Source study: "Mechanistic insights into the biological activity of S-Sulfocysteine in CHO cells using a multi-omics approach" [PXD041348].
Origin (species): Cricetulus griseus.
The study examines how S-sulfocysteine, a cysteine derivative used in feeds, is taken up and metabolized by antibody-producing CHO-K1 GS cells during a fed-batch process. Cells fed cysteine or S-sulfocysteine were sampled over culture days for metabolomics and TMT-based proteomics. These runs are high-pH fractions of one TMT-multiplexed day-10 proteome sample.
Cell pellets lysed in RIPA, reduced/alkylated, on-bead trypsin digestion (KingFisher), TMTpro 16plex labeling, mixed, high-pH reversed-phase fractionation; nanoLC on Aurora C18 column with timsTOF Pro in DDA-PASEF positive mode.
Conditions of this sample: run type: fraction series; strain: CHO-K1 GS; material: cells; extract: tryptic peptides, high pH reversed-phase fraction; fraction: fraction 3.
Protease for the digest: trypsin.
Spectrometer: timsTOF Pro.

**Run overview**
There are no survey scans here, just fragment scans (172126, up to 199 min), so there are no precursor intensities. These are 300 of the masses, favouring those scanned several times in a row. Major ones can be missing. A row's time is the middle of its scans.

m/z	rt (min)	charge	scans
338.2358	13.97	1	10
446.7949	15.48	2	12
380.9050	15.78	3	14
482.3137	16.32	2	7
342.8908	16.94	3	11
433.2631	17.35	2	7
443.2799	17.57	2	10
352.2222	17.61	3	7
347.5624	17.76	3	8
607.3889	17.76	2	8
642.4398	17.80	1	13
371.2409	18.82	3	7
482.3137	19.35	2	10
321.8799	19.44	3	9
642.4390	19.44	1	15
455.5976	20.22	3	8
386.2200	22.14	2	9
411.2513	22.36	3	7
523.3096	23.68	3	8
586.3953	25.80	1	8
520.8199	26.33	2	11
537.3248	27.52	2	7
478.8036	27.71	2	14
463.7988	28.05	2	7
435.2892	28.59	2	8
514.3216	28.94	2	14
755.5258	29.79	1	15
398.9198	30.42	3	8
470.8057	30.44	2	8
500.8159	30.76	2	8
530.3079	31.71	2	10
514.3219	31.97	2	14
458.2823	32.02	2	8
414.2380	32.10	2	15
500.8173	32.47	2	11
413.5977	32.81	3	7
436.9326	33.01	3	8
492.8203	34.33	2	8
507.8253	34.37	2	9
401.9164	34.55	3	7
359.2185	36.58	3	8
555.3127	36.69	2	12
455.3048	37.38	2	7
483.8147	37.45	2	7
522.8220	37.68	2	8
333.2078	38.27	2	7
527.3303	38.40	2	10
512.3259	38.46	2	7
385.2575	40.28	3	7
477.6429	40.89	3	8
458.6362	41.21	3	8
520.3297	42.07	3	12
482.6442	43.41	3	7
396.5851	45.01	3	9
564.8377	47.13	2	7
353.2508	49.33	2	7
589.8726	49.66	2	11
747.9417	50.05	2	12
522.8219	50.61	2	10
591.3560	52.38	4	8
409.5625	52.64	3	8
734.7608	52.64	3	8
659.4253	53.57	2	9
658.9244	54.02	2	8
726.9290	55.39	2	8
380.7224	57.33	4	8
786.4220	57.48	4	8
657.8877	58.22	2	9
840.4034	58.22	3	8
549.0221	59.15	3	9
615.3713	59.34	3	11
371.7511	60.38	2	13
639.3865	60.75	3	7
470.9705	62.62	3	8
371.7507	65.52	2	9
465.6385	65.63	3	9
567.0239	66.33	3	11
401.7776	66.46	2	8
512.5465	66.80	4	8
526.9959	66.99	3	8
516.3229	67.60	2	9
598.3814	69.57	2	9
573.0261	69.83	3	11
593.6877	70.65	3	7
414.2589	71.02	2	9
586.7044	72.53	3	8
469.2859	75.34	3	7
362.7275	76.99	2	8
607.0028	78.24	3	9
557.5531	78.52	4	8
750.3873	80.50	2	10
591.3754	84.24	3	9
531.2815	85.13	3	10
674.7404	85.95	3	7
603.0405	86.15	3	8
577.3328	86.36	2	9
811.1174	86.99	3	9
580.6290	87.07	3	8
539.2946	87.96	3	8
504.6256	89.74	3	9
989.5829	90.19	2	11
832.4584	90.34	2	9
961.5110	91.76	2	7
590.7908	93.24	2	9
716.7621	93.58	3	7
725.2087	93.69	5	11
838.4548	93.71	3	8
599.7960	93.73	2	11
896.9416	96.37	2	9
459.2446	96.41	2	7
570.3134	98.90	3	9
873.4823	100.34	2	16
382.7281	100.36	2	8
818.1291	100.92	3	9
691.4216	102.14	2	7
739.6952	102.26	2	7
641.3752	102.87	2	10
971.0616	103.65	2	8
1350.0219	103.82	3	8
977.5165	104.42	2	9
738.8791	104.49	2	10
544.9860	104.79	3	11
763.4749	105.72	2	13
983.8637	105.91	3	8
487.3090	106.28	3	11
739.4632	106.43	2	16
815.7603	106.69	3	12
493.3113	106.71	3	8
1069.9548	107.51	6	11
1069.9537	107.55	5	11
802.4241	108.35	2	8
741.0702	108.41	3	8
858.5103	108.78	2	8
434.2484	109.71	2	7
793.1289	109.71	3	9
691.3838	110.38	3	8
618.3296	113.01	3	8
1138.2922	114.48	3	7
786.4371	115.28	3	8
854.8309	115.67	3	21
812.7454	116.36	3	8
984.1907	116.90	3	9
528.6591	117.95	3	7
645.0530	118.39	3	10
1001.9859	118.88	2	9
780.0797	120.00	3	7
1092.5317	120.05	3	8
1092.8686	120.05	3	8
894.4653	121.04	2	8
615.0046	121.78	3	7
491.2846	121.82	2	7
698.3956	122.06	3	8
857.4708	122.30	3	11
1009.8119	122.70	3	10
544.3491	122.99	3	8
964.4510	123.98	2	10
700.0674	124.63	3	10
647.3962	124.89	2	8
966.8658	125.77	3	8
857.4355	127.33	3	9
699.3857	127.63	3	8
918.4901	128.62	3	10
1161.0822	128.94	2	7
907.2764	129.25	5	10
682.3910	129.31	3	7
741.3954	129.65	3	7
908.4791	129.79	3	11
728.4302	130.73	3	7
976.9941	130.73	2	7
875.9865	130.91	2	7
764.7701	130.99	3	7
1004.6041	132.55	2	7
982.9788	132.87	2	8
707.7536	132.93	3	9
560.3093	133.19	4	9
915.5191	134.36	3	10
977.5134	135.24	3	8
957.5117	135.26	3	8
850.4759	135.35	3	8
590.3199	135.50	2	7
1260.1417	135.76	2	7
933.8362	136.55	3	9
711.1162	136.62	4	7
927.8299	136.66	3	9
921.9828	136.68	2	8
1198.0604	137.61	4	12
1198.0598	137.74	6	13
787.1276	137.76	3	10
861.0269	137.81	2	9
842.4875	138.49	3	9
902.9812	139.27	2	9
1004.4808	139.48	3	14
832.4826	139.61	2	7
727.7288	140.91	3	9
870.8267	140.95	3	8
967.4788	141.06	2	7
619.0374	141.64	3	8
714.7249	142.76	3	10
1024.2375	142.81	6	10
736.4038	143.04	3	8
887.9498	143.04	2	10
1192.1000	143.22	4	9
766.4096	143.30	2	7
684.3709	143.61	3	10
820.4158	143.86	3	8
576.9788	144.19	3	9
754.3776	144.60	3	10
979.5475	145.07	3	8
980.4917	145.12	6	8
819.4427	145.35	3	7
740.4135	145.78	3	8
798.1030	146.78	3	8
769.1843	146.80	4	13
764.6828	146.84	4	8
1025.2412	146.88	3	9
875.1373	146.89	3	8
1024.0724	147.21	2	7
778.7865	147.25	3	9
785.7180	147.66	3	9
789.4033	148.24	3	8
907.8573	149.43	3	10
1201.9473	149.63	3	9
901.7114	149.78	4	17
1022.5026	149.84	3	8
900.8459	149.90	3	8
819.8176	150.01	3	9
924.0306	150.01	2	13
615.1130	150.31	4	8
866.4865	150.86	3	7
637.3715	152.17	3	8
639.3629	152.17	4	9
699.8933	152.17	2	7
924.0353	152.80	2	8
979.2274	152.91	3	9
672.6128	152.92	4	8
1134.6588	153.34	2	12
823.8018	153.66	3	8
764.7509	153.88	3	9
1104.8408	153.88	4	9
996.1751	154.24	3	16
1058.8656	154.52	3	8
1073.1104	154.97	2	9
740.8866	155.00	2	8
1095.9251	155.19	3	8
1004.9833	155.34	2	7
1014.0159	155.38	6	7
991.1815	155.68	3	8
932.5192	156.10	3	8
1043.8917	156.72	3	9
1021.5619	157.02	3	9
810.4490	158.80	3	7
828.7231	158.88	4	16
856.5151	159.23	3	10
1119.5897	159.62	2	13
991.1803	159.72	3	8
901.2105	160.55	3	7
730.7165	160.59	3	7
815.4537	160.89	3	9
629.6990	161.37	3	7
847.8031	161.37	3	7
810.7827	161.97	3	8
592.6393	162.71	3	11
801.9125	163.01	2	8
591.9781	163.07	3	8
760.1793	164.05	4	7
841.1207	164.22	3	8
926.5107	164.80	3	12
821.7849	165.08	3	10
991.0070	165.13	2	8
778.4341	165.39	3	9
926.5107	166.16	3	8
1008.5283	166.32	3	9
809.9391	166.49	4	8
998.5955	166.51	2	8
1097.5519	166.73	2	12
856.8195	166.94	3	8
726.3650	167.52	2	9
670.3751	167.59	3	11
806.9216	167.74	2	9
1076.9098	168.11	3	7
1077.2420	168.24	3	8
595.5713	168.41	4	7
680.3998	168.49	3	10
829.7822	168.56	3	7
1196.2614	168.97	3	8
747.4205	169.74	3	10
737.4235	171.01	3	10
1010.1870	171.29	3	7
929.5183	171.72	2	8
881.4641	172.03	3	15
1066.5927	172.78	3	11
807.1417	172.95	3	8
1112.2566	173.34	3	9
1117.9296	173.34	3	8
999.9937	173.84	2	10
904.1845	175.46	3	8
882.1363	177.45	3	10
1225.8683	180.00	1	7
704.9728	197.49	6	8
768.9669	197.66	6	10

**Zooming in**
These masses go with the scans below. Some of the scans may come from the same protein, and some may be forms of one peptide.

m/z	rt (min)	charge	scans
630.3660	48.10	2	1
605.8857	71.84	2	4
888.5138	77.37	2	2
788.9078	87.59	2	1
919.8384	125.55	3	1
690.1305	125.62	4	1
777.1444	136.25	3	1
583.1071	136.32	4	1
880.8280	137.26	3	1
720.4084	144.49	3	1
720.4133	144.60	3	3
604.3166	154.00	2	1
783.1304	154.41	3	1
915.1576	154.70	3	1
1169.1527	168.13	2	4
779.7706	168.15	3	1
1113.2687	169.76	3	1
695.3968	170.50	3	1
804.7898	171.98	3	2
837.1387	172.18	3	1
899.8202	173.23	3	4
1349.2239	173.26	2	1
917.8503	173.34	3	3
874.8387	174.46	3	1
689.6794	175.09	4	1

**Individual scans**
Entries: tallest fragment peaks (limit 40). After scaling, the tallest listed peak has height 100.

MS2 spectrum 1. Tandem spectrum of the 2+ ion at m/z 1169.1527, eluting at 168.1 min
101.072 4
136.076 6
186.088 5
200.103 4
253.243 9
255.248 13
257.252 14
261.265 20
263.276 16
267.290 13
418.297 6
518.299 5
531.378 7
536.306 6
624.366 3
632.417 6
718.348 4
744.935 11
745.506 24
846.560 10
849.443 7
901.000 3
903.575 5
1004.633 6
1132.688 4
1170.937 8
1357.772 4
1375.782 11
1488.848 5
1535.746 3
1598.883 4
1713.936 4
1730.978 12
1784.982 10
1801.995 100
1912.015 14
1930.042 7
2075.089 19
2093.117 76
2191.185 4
Fragment assignments:
* 101.072 = imm Q
* 136.076 = imm Y
* 186.088 = int NA
* 200.103 = int AQ
* 418.297 = b1+
* 518.299 = y4-H2O+
* 531.378 = b2+
* 536.306 = y4+
* 745.506 = b4+
* 846.560 = b5+
* 849.443 = y7+
* 903.575 = b6+
* 1004.633 = b7+
* 1132.688 = b8+
* 1357.772 = b10-H2O+
* 1375.782 = b10+
* 1488.848 = b11+
* 1598.883 = b12-H2O+
* 1713.936 = b13-NH3+
* 1730.978 = b13+
* 1784.982 = b14-NH3+
* 1801.995 = b14+
* 1912.015 = b15-H2O+
* 1930.042 = b15+
* 2075.089 = b16-H2O+
* 2093.117 = b16+
Best hit: [TMTpro]-IITITGTQDQIQNAQYLL
Posterior probability: 0.99

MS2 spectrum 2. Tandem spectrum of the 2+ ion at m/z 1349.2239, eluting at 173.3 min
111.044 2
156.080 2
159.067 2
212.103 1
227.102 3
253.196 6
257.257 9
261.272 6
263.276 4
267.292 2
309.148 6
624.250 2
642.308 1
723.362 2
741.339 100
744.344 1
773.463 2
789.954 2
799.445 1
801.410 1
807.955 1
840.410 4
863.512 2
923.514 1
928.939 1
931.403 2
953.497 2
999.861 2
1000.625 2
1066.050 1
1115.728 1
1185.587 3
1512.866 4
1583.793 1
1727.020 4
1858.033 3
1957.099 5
Fragment assignments:
* 212.103 = int PGG
* 227.102 = int PE
* 741.339 = y8+
* 840.410 = y9+
* 953.497 = y10+
* 1000.625 = b6+
* 1185.587 = y12+
* 1512.866 = b11+
* 1583.793 = y16+
* 1858.033 = b14+
* 1957.099 = b15+
Best hit: [TMTpro]-LDQILLNGNNITMLVPGGEGPEV
Posterior probability: 0.90

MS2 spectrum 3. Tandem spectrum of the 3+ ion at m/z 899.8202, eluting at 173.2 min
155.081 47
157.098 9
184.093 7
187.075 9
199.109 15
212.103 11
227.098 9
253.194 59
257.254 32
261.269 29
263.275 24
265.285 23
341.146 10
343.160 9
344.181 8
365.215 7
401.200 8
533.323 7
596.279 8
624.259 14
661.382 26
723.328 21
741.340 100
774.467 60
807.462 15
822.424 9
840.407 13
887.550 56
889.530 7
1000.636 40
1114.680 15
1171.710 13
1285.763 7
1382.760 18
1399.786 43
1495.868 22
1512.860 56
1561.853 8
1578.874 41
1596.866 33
Same neutral mass as scan 2, in a different charge state and at about the same time. Recurring here: that scan's b6+, b11+, y8+ and y9+.
Fragment assignments:
* 155.081 = int PG
* 212.103 = int PGG
* 341.146 = int PGGE
* 344.181 = y3+
* 401.200 = y4+
* 533.323 = b2+
* 661.382 = b3+
* 723.328 = y8-H2O+
* 741.340 = y8+
* 774.467 = b4+
* 840.407 = y9+
* 887.550 = b5+
* 1000.636 = b6+
* 1114.680 = b7+
* 1171.710 = b8+
* 1382.760 = b10-NH3+
* 1399.786 = b10+
* 1512.860 = b11+
Best hit: [TMTpro]-LDQILLNGNNITMLVPGGEGPEV
Posterior probability: 0.99

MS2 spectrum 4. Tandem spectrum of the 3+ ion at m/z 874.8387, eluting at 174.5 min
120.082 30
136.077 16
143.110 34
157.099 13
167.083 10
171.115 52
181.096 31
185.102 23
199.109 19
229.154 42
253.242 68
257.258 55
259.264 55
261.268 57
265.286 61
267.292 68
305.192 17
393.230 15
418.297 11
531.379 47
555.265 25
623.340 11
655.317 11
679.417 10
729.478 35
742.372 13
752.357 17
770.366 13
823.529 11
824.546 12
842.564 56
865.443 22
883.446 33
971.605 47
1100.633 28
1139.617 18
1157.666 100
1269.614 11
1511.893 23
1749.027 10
Fragment assignments:
* 229.154 = y2+
* 418.297 = b1+
* 531.379 = b2+
* 729.478 = b4+
* 824.546 = b5-H2O+
* 842.564 = b5+
* 971.605 = b6+
* 1157.666 = b8+
* 1511.893 = b11+
Best hit: [TMTpro]-IIPTLEEGLQLPSPTATSQLPL
Posterior probability: 0.90

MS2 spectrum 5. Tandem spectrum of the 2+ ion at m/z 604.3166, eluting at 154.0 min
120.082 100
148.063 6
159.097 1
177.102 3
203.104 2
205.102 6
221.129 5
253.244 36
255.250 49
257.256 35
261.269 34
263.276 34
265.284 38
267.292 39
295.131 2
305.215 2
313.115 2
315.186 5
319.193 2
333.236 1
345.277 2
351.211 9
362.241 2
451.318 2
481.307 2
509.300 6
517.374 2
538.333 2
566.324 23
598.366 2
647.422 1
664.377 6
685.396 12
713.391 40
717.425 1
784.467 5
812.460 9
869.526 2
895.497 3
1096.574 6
Fragment assignments:
* 120.082 = imm F
* 148.063 = y1+
* 295.131 = y2+
* 305.215 = whole tag
* 362.241 = b1+
* 481.307 = a2+
* 509.300 = b2+
* 538.333 = a3+
* 566.324 = b3+
* 685.396 = a4+
* 713.391 = b4+
* 784.467 = a5+
* 812.460 = b5+
* 895.497 = b6-H2O+
Best hit: [TMTpro]-GFGFVTFE
Posterior probability: 0.99

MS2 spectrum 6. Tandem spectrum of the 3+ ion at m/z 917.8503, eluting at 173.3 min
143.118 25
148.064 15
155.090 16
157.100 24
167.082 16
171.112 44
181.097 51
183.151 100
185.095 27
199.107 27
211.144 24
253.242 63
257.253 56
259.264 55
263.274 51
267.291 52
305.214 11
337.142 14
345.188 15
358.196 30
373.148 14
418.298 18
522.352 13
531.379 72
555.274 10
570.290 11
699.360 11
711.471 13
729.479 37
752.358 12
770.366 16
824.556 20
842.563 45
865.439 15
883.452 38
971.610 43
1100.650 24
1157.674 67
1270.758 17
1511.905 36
Against scan 4, the neutral mass is about 129.03 Da heavier. Shared peaks include scan 4's b1+, b2+, b4+, b5+, b6+, b8+ and b11+. Shifted by that mass: scan 4's y2+ to 358.196 (y3+ here).
Fragment assignments:
* 305.214 = whole tag
* 358.196 = y3+
* 418.298 = b1+
* 531.379 = b2+
* 555.274 = int PSPTAT
* 711.471 = b4-H2O+
* 729.479 = b4+
* 824.556 = b5-H2O+
* 842.563 = b5+
* 971.610 = b6+
* 1100.650 = b7+
* 1157.674 = b8+
* 1270.758 = b9+
* 1511.905 = b11+
Best hit: [TMTpro]-IIPTLEEGLQLPSPTATSQLPLE
Posterior probability: 0.90

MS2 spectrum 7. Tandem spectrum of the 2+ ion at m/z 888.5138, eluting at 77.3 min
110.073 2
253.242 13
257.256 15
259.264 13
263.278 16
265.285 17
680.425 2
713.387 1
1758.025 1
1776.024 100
Fragment assignments:
* 110.073 = imm H
* 680.425 = y4+
* 713.387 = b4+
* 1776.024 = parent+
Best hit: [TMTpro]-HVGDLGNVTAGK[TMTpro]
Posterior probability: 0.60

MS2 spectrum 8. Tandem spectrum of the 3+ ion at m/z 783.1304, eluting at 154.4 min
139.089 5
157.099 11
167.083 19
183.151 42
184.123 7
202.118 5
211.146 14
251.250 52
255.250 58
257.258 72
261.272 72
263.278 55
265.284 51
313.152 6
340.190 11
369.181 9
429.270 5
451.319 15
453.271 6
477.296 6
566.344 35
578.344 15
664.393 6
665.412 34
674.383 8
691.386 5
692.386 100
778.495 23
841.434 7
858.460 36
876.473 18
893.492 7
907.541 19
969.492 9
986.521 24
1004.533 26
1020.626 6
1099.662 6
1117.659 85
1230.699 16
Fragment assignments:
* 451.319 = y1+
* 453.271 = int LPLE
* 477.296 = b2+
* 566.344 = y2+
* 578.344 = b3+
* 664.393 = a4+
* 665.412 = y3+
* 674.383 = b4-H2O+
* 692.386 = b4+
* 778.495 = y4+
* 858.460 = b6-H2O+
* 876.473 = b6+
* 907.541 = y5+
* 986.521 = b7-H2O+
* 1004.533 = b7+
* 1020.626 = y6+
* 1099.662 = y7-H2O+
* 1117.659 = y7+
* 1230.699 = b9+
Best hit: [TMTpro]-ATTNPSQLLPLELVDK[TMTpro]
Posterior probability: 0.99

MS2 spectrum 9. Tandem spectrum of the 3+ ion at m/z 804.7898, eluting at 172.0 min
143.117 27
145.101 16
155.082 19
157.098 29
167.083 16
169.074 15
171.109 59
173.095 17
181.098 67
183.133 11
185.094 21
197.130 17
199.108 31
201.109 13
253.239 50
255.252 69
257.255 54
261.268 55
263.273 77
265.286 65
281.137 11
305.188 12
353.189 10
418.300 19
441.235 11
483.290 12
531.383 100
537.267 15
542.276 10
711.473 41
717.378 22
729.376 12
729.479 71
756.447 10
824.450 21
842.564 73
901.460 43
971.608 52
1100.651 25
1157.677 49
Against scan 4, this peptide measures about 210.15 Da lighter. The peaks in common include that scan's b1+, b2+, b4+, b5+, b6+ and b8+.
Fragment assignments:
* 418.300 = b1+
* 441.235 = int PTLE
* 531.383 = b2+
* 711.473 = b4-H2O+
* 717.378 = y7+
* 729.479 = b4+
* 842.564 = b5+
* 901.460 = y9+
* 971.608 = b6+
* 1100.651 = b7+
* 1157.677 = b8+
Best hit: [TMTpro]-IIPTLEEGLQLPSPTATSQL
Posterior probability: 0.90

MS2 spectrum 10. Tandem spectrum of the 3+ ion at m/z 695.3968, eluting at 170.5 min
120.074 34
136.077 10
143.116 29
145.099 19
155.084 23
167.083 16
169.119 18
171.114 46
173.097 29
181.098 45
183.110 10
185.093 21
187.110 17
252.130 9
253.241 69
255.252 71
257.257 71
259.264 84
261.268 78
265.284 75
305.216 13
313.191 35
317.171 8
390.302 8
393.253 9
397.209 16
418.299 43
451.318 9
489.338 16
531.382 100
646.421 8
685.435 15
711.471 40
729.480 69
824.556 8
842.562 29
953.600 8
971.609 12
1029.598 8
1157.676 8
Against scan 9, this peptide measures about 328.18 Da lighter. Recurring here: that scan's b1+, b2+, b4+, b5+, b6+ and b8+.
Fragment assignments:
* 305.216 = whole tag
* 390.302 = a1+
* 418.299 = b1+
* 531.382 = b2+
* 711.471 = b4-H2O+
* 729.480 = b4+
* 824.556 = b5-H2O+
* 842.562 = b5+
* 953.600 = b6-H2O+
* 971.609 = b6+
* 1157.676 = b8+
Best hit: [TMTpro]-IIPTLEEGLQLPSPTAT
Posterior probability: 0.90

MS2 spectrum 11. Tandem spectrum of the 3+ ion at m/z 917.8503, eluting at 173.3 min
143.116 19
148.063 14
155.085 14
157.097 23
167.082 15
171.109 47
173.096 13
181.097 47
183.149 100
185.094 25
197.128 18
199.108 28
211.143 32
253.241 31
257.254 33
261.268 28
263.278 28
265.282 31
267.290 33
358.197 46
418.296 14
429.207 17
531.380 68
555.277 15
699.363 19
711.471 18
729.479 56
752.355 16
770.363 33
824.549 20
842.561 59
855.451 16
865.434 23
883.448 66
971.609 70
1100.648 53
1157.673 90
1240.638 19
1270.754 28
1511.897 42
Same precursor as scan 6 and at about the same time. The peaks in common include that scan's b4+, b5+, b6+, b7+, b8+, b9+, b11+ and y3+.
Fragment assignments:
* 148.063 = y1+
* 181.097 = int PT-H2O
* 183.149 = int IP-CO
* 199.108 = int PT
* 211.143 = int IP
* 358.197 = y3+
* 418.296 = b1+
* 531.380 = b2+
* 555.277 = int PSPTAT
* 711.471 = b4-H2O+
* 729.479 = b4+
* 824.549 = b5-H2O+
* 842.561 = b5+
* 971.609 = b6+
* 1100.648 = b7+
* 1157.673 = b8+
* 1240.638 = y12+
* 1270.754 = b9+
* 1511.897 = b11+
Best hit: [TMTpro]-IIPTLEEGLQLPSPTATSQLPLE
Posterior probability: 0.99

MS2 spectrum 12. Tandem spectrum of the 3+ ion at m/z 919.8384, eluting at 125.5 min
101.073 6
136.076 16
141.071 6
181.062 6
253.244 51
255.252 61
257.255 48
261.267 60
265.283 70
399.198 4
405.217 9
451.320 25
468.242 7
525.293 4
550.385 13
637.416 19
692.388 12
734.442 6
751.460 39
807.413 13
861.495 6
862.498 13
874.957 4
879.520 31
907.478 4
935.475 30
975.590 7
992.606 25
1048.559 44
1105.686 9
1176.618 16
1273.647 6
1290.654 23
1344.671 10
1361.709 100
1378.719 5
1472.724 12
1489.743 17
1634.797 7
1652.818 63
Fragment assignments:
* 136.076 = imm Y
* 451.320 = y1+
* 550.385 = y2+
* 637.416 = y3+
* 692.388 = b4+
* 751.460 = y4+
* 807.413 = b5+
* 862.498 = y5-NH3+
* 879.520 = y5+
* 907.478 = a6+
* 935.475 = b6+
* 975.590 = y6-NH3+
* 992.606 = y6+
* 1048.559 = b7+
* 1105.686 = y7+
* 1176.618 = b8+
* 1273.647 = b9-NH3+
* 1290.654 = b9+
* 1344.671 = b10-NH3+
* 1361.709 = b10+
* 1472.724 = b11-NH3+
* 1489.743 = b11+
* 1634.797 = b12-H2O+
* 1652.818 = b12+
Best hit: [TMTpro]-TGTQDQIQNAQYLLQNSVK[TMTpro]
Posterior probability: 0.99

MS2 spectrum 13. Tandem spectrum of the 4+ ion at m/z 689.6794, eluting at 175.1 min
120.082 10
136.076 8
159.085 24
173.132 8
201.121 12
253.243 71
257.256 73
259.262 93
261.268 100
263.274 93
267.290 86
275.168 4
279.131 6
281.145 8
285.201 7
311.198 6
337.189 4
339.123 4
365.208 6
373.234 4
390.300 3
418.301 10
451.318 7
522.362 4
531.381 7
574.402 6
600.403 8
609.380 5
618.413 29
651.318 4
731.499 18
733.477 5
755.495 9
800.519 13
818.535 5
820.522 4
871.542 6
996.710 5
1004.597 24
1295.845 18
Fragment assignments:
* 390.300 = a1+
* 418.301 = b1+
* 451.318 = y1+
* 531.381 = b2+
* 600.403 = b3-H2O+
* 618.413 = b3+
* 731.499 = b4+
* 755.495 = y8++
* 800.519 = b5-H2O+
* 818.535 = b5+
* 871.542 = b6-H2O+
* 996.710 = y3+
* 1004.597 = b7+
* 1295.845 = y6+
Best hit: [TMTpro]-ILSISADIETIGEILK[TMTpro]K[TMTpro]
Posterior probability: 0.99

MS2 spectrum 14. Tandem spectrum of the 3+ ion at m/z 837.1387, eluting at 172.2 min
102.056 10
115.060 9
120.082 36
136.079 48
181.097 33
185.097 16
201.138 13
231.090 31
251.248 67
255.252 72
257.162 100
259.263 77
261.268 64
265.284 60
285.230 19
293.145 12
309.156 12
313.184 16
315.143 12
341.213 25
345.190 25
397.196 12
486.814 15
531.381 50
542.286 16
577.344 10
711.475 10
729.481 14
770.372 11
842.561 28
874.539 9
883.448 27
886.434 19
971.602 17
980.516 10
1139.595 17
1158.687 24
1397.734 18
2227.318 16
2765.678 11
Against scan 9, this peptide measures about 97.05 Da heavier. The peaks in common include that scan's b2+, b4+, b5+ and b6+.
Fragment assignments:
* 102.056 = imm E
* 531.381 = b2+
* 711.475 = b4-H2O+
* 729.481 = b4+
* 842.561 = b5+
* 883.448 = y9-H2O+
* 971.602 = b6+
* 980.516 = y10-H2O+
Best hit: [TMTpro]-IIPTLEEGLQLPSPTATSQLP
Posterior probability: 0.60

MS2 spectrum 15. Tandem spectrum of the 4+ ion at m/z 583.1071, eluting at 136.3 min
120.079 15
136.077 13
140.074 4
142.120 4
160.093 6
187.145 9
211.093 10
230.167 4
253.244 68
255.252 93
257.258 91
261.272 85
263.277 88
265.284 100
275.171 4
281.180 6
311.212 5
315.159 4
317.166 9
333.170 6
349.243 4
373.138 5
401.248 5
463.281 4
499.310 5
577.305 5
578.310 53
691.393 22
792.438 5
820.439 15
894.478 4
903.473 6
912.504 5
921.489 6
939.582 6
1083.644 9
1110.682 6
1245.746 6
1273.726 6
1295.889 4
Fragment assignments:
* 463.281 = b2+
* 578.310 = b3+
* 691.393 = b4+
* 792.438 = a5+
* 820.439 = b5+
* 903.473 = b6-H2O+
* 921.489 = b6+
Best hit: [TMTpro]-SADIETIGEILK[TMTpro]K[TMTpro]
Posterior probability: 0.70

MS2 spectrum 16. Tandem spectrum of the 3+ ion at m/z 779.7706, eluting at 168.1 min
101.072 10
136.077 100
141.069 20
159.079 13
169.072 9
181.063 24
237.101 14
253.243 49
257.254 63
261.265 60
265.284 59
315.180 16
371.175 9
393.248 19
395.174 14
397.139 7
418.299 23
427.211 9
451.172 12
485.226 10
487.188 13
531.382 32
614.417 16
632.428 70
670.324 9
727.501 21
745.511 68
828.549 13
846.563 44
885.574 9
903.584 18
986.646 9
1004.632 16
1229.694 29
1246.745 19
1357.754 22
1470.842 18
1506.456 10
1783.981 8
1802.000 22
Same neutral mass as scan 1, at another charge and at about the same time. Shared peaks include that scan's b1+, b2+, b4+, b5+, b6+, b7+ and b14+.
Fragment assignments:
* 101.072 = imm Q
* 136.077 = imm Y
* 418.299 = b1+
* 531.382 = b2+
* 614.417 = b3-H2O+
* 632.428 = b3+
* 727.501 = b4-H2O+
* 745.511 = b4+
* 828.549 = b5-H2O+
* 846.563 = b5+
* 885.574 = b6-H2O+
* 903.584 = b6+
* 1004.632 = b7+
* 1357.754 = b10-H2O+
* 1470.842 = b11-H2O+
* 1783.981 = b14-H2O+
* 1802.000 = b14+
Best hit: [TMTpro]-IITITGTQDQIQNAQYLL
Posterior probability: 0.90

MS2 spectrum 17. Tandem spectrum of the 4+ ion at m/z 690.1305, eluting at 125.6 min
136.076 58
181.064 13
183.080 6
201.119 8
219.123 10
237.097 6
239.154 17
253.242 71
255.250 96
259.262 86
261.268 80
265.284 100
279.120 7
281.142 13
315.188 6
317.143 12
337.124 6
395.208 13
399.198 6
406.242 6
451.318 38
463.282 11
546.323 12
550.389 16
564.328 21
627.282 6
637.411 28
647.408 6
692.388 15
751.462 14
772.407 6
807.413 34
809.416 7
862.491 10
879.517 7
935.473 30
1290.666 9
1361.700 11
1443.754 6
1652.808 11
Same neutral mass as scan 12, in a different charge state and at about the same time. The peaks in common include scan 12's b9+, b10+, b12+, y1+, y2+, y3+, y4+ and y5+.
Fragment assignments:
* 136.076 = imm Y
* 451.318 = y1+
* 463.282 = b2+
* 546.323 = b3-H2O+
* 550.389 = y2+
* 564.328 = b3+
* 637.411 = y3+
* 692.388 = b4+
* 751.462 = y4+
* 807.413 = b5+
* 862.491 = y5-NH3+
* 879.517 = y5+
* 935.473 = b6+
* 1290.666 = b9+
* 1361.700 = b10+
* 1652.808 = b12+
Best hit: [TMTpro]-TGTQDQIQNAQYLLQNSVK[TMTpro]
Posterior probability: 0.99

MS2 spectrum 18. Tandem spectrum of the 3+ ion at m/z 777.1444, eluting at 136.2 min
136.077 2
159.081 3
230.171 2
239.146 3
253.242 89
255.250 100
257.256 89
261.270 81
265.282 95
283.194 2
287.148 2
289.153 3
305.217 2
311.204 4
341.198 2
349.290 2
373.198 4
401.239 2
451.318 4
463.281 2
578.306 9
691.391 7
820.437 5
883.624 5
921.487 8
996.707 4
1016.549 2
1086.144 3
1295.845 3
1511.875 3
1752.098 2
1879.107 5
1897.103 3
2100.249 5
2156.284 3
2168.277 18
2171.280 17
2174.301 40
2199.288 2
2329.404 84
Relative to scan 13, this peptide measures about 426.28 Da lighter. The peaks in common include that scan's y1+, y3+ and y6+. Shifted by that mass: scan 13's b7+ to 578.306 (b3+ here).
Fragment assignments:
* 451.318 = y1+
* 463.281 = b2+
* 578.306 = b3+
* 691.391 = b4+
* 820.437 = b5+
* 883.624 = y2+
* 921.487 = b6+
* 996.707 = y3+
* 1016.549 = b7-H2O+
* 1295.845 = y6+
* 1752.098 = y10+
* 1879.107 = b12+
* 2329.404 = parent+
Best hit: [TMTpro]-SADIETIGEILK[TMTpro]K[TMTpro]
Posterior probability: 0.90

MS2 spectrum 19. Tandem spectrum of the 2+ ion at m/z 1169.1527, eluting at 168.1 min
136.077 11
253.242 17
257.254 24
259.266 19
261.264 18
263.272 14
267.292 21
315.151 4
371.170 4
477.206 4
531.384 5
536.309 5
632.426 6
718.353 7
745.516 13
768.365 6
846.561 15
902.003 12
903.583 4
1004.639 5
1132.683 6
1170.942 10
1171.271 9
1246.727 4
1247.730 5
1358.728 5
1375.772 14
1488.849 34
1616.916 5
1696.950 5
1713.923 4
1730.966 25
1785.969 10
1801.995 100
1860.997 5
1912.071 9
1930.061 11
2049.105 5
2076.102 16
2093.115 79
Same precursor as scan 1 and at about the same time. Recurring here: that scan's b8+, b10+, b11+, b13+, b14+, b15+, b16+ and y4+.
Fragment assignments:
* 136.077 = imm Y
* 477.206 = int NAQY
* 531.384 = b2+
* 536.309 = y4+
* 632.426 = b3+
* 745.516 = b4+
* 846.561 = b5+
* 903.583 = b6+
* 1004.639 = b7+
* 1132.683 = b8+
* 1247.730 = b9+
* 1358.728 = b10-NH3+
* 1375.772 = b10+
* 1488.849 = b11+
* 1616.916 = b12+
* 1713.923 = b13-NH3+
* 1730.966 = b13+
* 1801.995 = b14+
* 1912.071 = b15-H2O+
* 1930.061 = b15+
* 2076.102 = b16-NH3+
* 2093.115 = b16+
Best hit: [TMTpro]-IITITGTQDQIQNAQYLL
Posterior probability: 0.99

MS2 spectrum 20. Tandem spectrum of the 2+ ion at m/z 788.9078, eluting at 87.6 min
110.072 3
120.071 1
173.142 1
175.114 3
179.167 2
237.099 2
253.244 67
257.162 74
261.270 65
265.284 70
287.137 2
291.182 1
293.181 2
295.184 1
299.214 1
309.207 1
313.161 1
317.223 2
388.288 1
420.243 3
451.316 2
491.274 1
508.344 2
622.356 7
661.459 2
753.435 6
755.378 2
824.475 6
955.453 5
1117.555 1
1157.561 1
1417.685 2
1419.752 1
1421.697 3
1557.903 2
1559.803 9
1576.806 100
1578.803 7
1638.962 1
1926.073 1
Fragment assignments:
* 420.243 = b1+
* 451.316 = y1+
* 491.274 = b2+
* 508.344 = y2+
* 753.435 = y4+
* 824.475 = y5+
* 955.453 = b6+
* 1157.561 = y8+
Best hit: [TMTpro]-DAMMAMNGK[TMTpro]
Posterior probability: 0.90

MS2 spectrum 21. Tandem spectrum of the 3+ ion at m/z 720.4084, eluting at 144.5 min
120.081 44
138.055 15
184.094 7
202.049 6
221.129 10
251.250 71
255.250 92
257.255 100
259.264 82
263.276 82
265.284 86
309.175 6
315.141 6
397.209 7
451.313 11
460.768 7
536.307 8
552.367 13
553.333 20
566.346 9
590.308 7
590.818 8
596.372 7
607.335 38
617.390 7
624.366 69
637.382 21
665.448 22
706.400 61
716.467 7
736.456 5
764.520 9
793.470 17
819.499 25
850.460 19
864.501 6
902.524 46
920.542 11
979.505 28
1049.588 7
Fragment assignments:
* 120.081 = imm F
* 451.313 = y1+
* 536.307 = b3+
* 566.346 = y2+
* 607.335 = b4+
* 637.382 = y3+
* 706.400 = b5+
* 736.456 = y4+
* 793.470 = y5+
* 819.499 = b6+
* 864.501 = y6+
* 902.524 = b7-H2O+
* 920.542 = b7+
* 1049.588 = b8-H2O+
Best hit: [TMTpro]-SGSAVITFVEAGVADK[TMTpro]
Posterior probability: 0.99
Probable second peptide in the scan: [TMTpro]-TFAPEEISAM[Oxidation]VLTK[TMTpro] (3+), giving y2+ 552.367, b2+ 553.333, b3+ 624.366, y3+ 665.448, y4+ 764.520, b5+ 850.460, b6+ 979.505

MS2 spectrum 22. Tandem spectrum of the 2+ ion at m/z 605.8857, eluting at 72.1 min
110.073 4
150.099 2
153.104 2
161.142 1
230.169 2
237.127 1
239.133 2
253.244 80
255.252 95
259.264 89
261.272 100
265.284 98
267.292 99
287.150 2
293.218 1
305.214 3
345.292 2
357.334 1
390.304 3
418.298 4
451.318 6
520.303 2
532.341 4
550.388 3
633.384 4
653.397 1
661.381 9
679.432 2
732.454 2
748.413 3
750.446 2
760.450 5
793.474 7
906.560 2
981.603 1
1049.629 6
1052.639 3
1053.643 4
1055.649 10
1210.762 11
Fragment assignments: none made
Best hit: no peptide assigned

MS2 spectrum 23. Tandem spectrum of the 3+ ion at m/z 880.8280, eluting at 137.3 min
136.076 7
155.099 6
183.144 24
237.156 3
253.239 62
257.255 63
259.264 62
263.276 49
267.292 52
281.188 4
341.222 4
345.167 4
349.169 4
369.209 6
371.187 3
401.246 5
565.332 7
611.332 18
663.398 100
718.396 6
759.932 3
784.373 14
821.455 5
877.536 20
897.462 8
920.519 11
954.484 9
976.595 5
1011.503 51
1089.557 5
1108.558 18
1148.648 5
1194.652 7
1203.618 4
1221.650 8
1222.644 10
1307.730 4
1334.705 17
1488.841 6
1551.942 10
Fragment assignments:
* 136.076 = imm Y
* 663.398 = y3+
* 784.373 = b5+
* 877.536 = y5+
* 897.462 = b6+
* 954.484 = b7+
* 976.595 = y6+
* 1011.503 = b8+
* 1108.558 = b9+
* 1203.618 = b10-H2O+
* 1221.650 = b10+
* 1222.644 = b10+ 13C
Best hit: [TMTpro]-GSYGDLGGPIITTQVTIPK[TMTpro]D
Posterior probability: 0.99

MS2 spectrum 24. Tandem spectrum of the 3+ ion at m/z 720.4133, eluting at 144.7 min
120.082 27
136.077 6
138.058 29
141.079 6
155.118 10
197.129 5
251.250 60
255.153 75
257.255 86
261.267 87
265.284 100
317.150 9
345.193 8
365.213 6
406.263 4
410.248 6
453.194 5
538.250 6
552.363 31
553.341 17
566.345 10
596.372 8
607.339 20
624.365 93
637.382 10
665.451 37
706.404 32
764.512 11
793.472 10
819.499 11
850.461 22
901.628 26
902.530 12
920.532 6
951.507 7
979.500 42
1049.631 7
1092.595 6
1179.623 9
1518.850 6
Same precursor as scan 21 and at about the same time. The peaks in common include scan 21's b4+, b5+, b7+, y2+, y3+ and y5+.
Fragment assignments:
* 120.082 = imm F
* 566.345 = y2+
* 607.339 = b4+
* 637.382 = y3+
* 706.404 = b5+
* 793.472 = y5+
* 902.530 = b7-H2O+
* 920.532 = b7+
Best hit: [TMTpro]-SGSAVITFVEAGVADK[TMTpro]
Posterior probability: 0.90
Probable second peptide in the scan: [TMTpro]-TFAPEEISAM[Oxidation]VLTK[TMTpro] (3+), giving y2+ 552.363, b3+ 624.365, y3+ 665.451, b5+ 850.461, b6+ 979.500, b8+ 1179.623

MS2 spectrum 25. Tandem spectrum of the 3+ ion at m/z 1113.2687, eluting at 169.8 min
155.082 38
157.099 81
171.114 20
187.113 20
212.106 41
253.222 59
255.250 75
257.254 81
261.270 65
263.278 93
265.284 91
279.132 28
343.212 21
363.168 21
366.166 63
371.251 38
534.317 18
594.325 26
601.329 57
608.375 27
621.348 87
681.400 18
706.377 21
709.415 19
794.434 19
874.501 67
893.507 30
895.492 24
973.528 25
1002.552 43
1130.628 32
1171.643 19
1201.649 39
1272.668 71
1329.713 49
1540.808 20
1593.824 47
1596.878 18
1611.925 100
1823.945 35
Fragment assignments:
* 279.132 = y2+
* 366.166 = y3+
* 534.317 = b3+
* 621.348 = b4+
* 874.501 = b7+
* 973.528 = y10+
* 1002.552 = b8+
* 1130.628 = b9+
* 1171.643 = y12+
* 1201.649 = b10+
* 1272.668 = b11+
* 1329.713 = b12+
* 1540.808 = b15+
* 1593.824 = b16-H2O+
Best hit: [TMTpro]-GTASPGVQQAAGPGGALVELTPTPGGLALVSPY
Posterior probability: 0.90

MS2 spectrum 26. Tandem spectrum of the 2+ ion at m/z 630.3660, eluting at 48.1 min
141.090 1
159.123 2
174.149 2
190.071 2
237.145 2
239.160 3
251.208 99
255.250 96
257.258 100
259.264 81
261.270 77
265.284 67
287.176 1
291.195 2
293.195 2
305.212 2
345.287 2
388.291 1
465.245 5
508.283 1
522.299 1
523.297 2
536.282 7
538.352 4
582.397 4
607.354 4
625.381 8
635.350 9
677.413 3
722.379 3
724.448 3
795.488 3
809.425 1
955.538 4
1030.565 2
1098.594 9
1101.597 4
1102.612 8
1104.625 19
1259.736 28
Fragment assignments:
* 465.245 = b1+
* 538.352 = y4+
* 607.354 = a3+
* 625.381 = y5+
* 635.350 = b3+
* 722.379 = b4+
* 795.488 = y7+
Best hit: [TMTpro]-C[Carbamidomethyl]IGSRIHI
Posterior probability: 0.40

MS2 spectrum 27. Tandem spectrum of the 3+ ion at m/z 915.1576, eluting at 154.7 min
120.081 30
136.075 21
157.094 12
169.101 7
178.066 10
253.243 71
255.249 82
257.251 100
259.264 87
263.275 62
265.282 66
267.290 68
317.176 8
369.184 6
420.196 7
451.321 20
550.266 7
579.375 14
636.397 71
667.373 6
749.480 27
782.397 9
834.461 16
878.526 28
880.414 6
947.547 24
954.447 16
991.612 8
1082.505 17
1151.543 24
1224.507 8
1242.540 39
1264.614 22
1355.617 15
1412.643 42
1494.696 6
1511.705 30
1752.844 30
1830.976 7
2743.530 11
Fragment assignments:
* 120.081 = imm F
* 451.321 = y1+
* 579.375 = y2+
* 636.397 = y3+
* 667.373 = b4+
* 749.480 = y4+
* 782.397 = b5+
* 878.526 = y5+
* 954.447 = b7+
* 991.612 = y6+
* 1082.505 = b8+
* 1224.507 = b9-H2O+
* 1242.540 = b9+
* 1355.617 = b10+
* 1412.643 = b11+
* 1494.696 = b12-NH3+
* 1511.705 = b12+
* 1752.844 = b14+
Best hit: [TMTpro]-GTGFDGDQC[Carbamidomethyl]LGVQLLELGQK[TMTpro]
Posterior probability: 0.99

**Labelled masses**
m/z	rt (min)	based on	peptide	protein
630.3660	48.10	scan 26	[TMTpro]-C[Carbamidomethyl]IGSRIHI (only a guess)	Lsm5, if the peptide is right
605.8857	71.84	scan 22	unlabelled	-
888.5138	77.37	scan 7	[TMTpro]-HVGDLGNVTAGK[TMTpro] (uncertain)	Sod1, if the peptide is right
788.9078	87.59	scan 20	[TMTpro]-DAMMAMNGK[TMTpro]	CIRBP
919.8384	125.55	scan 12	[TMTpro]-TGTQDQIQNAQYLLQNSVK[TMTpro]	Hnrnpk
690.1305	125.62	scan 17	[TMTpro]-TGTQDQIQNAQYLLQNSVK[TMTpro]	Hnrnpk
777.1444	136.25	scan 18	[TMTpro]-SADIETIGEILK[TMTpro]K[TMTpro]	Hnrnpk
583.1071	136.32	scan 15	[TMTpro]-SADIETIGEILK[TMTpro]K[TMTpro] (uncertain)	Hnrnpk, if the peptide is right
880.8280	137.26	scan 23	[TMTpro]-GSYGDLGGPIITTQVTIPK[TMTpro]D	Hnrnpk
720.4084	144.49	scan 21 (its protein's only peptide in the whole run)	[TMTpro]-SGSAVITFVEAGVADK[TMTpro]	Nmi (rests on one peptide)
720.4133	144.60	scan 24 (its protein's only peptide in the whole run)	[TMTpro]-SGSAVITFVEAGVADK[TMTpro]	Nmi (rests on one peptide)
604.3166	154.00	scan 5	[TMTpro]-GFGFVTFE	CIRBP
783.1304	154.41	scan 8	[TMTpro]-ATTNPSQLLPLELVDK[TMTpro]	Lsm5
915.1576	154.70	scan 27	[TMTpro]-GTGFDGDQC[Carbamidomethyl]LGVQLLELGQK[TMTpro]	Wdhd1
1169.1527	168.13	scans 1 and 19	[TMTpro]-IITITGTQDQIQNAQYLL	Hnrnpk
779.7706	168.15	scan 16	[TMTpro]-IITITGTQDQIQNAQYLL	Hnrnpk
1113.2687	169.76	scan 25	[TMTpro]-GTASPGVQQAAGPGGALVELTPTPGGLALVSPY	Expressed sequence AU022252 (A0A3L7I7Y7)
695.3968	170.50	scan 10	[TMTpro]-IIPTLEEGLQLPSPTAT	Hnrnpk
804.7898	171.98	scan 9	[TMTpro]-IIPTLEEGLQLPSPTATSQL	Hnrnpk
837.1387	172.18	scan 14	[TMTpro]-IIPTLEEGLQLPSPTATSQLP (uncertain)	Hnrnpk, if the peptide is right
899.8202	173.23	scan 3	[TMTpro]-LDQILLNGNNITMLVPGGEGPEV	Lsm5
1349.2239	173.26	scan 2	[TMTpro]-LDQILLNGNNITMLVPGGEGPEV	Lsm5
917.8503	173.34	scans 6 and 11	[TMTpro]-IIPTLEEGLQLPSPTATSQLPLE	Hnrnpk
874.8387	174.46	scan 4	[TMTpro]-IIPTLEEGLQLPSPTATSQLPL	Hnrnpk
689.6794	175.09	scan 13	[TMTpro]-ILSISADIETIGEILK[TMTpro]K[TMTpro]	Hnrnpk

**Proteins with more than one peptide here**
- Scans 1, 4, 6, 9, 10, 11, 12, 13, 16, 17, 18, 19 and 23: 9 peptides of Heterogeneous nuclear ribonucleoprotein K (Hnrnpk, A0A8C2MJP9). These scans cover residues 87-126, 399-418 and 455-477 of its 484 residues. Scans 14 and 15 may belong here too.
- Scans 2, 3 and 8: 2 peptides of U6 snRNA-associated Sm-like protein LSm5 (Lsm5, A0A8C2M8J4). These scans cover residues 5-20 and 69-91 of its 91 residues. Scan 26 may belong here too.
- Scans 5 and 20: 2 peptides of Cold-inducible RNA-binding protein (CIRBP, P60826). These scans cover residues 48-55 and 62-70 of its 172 residues.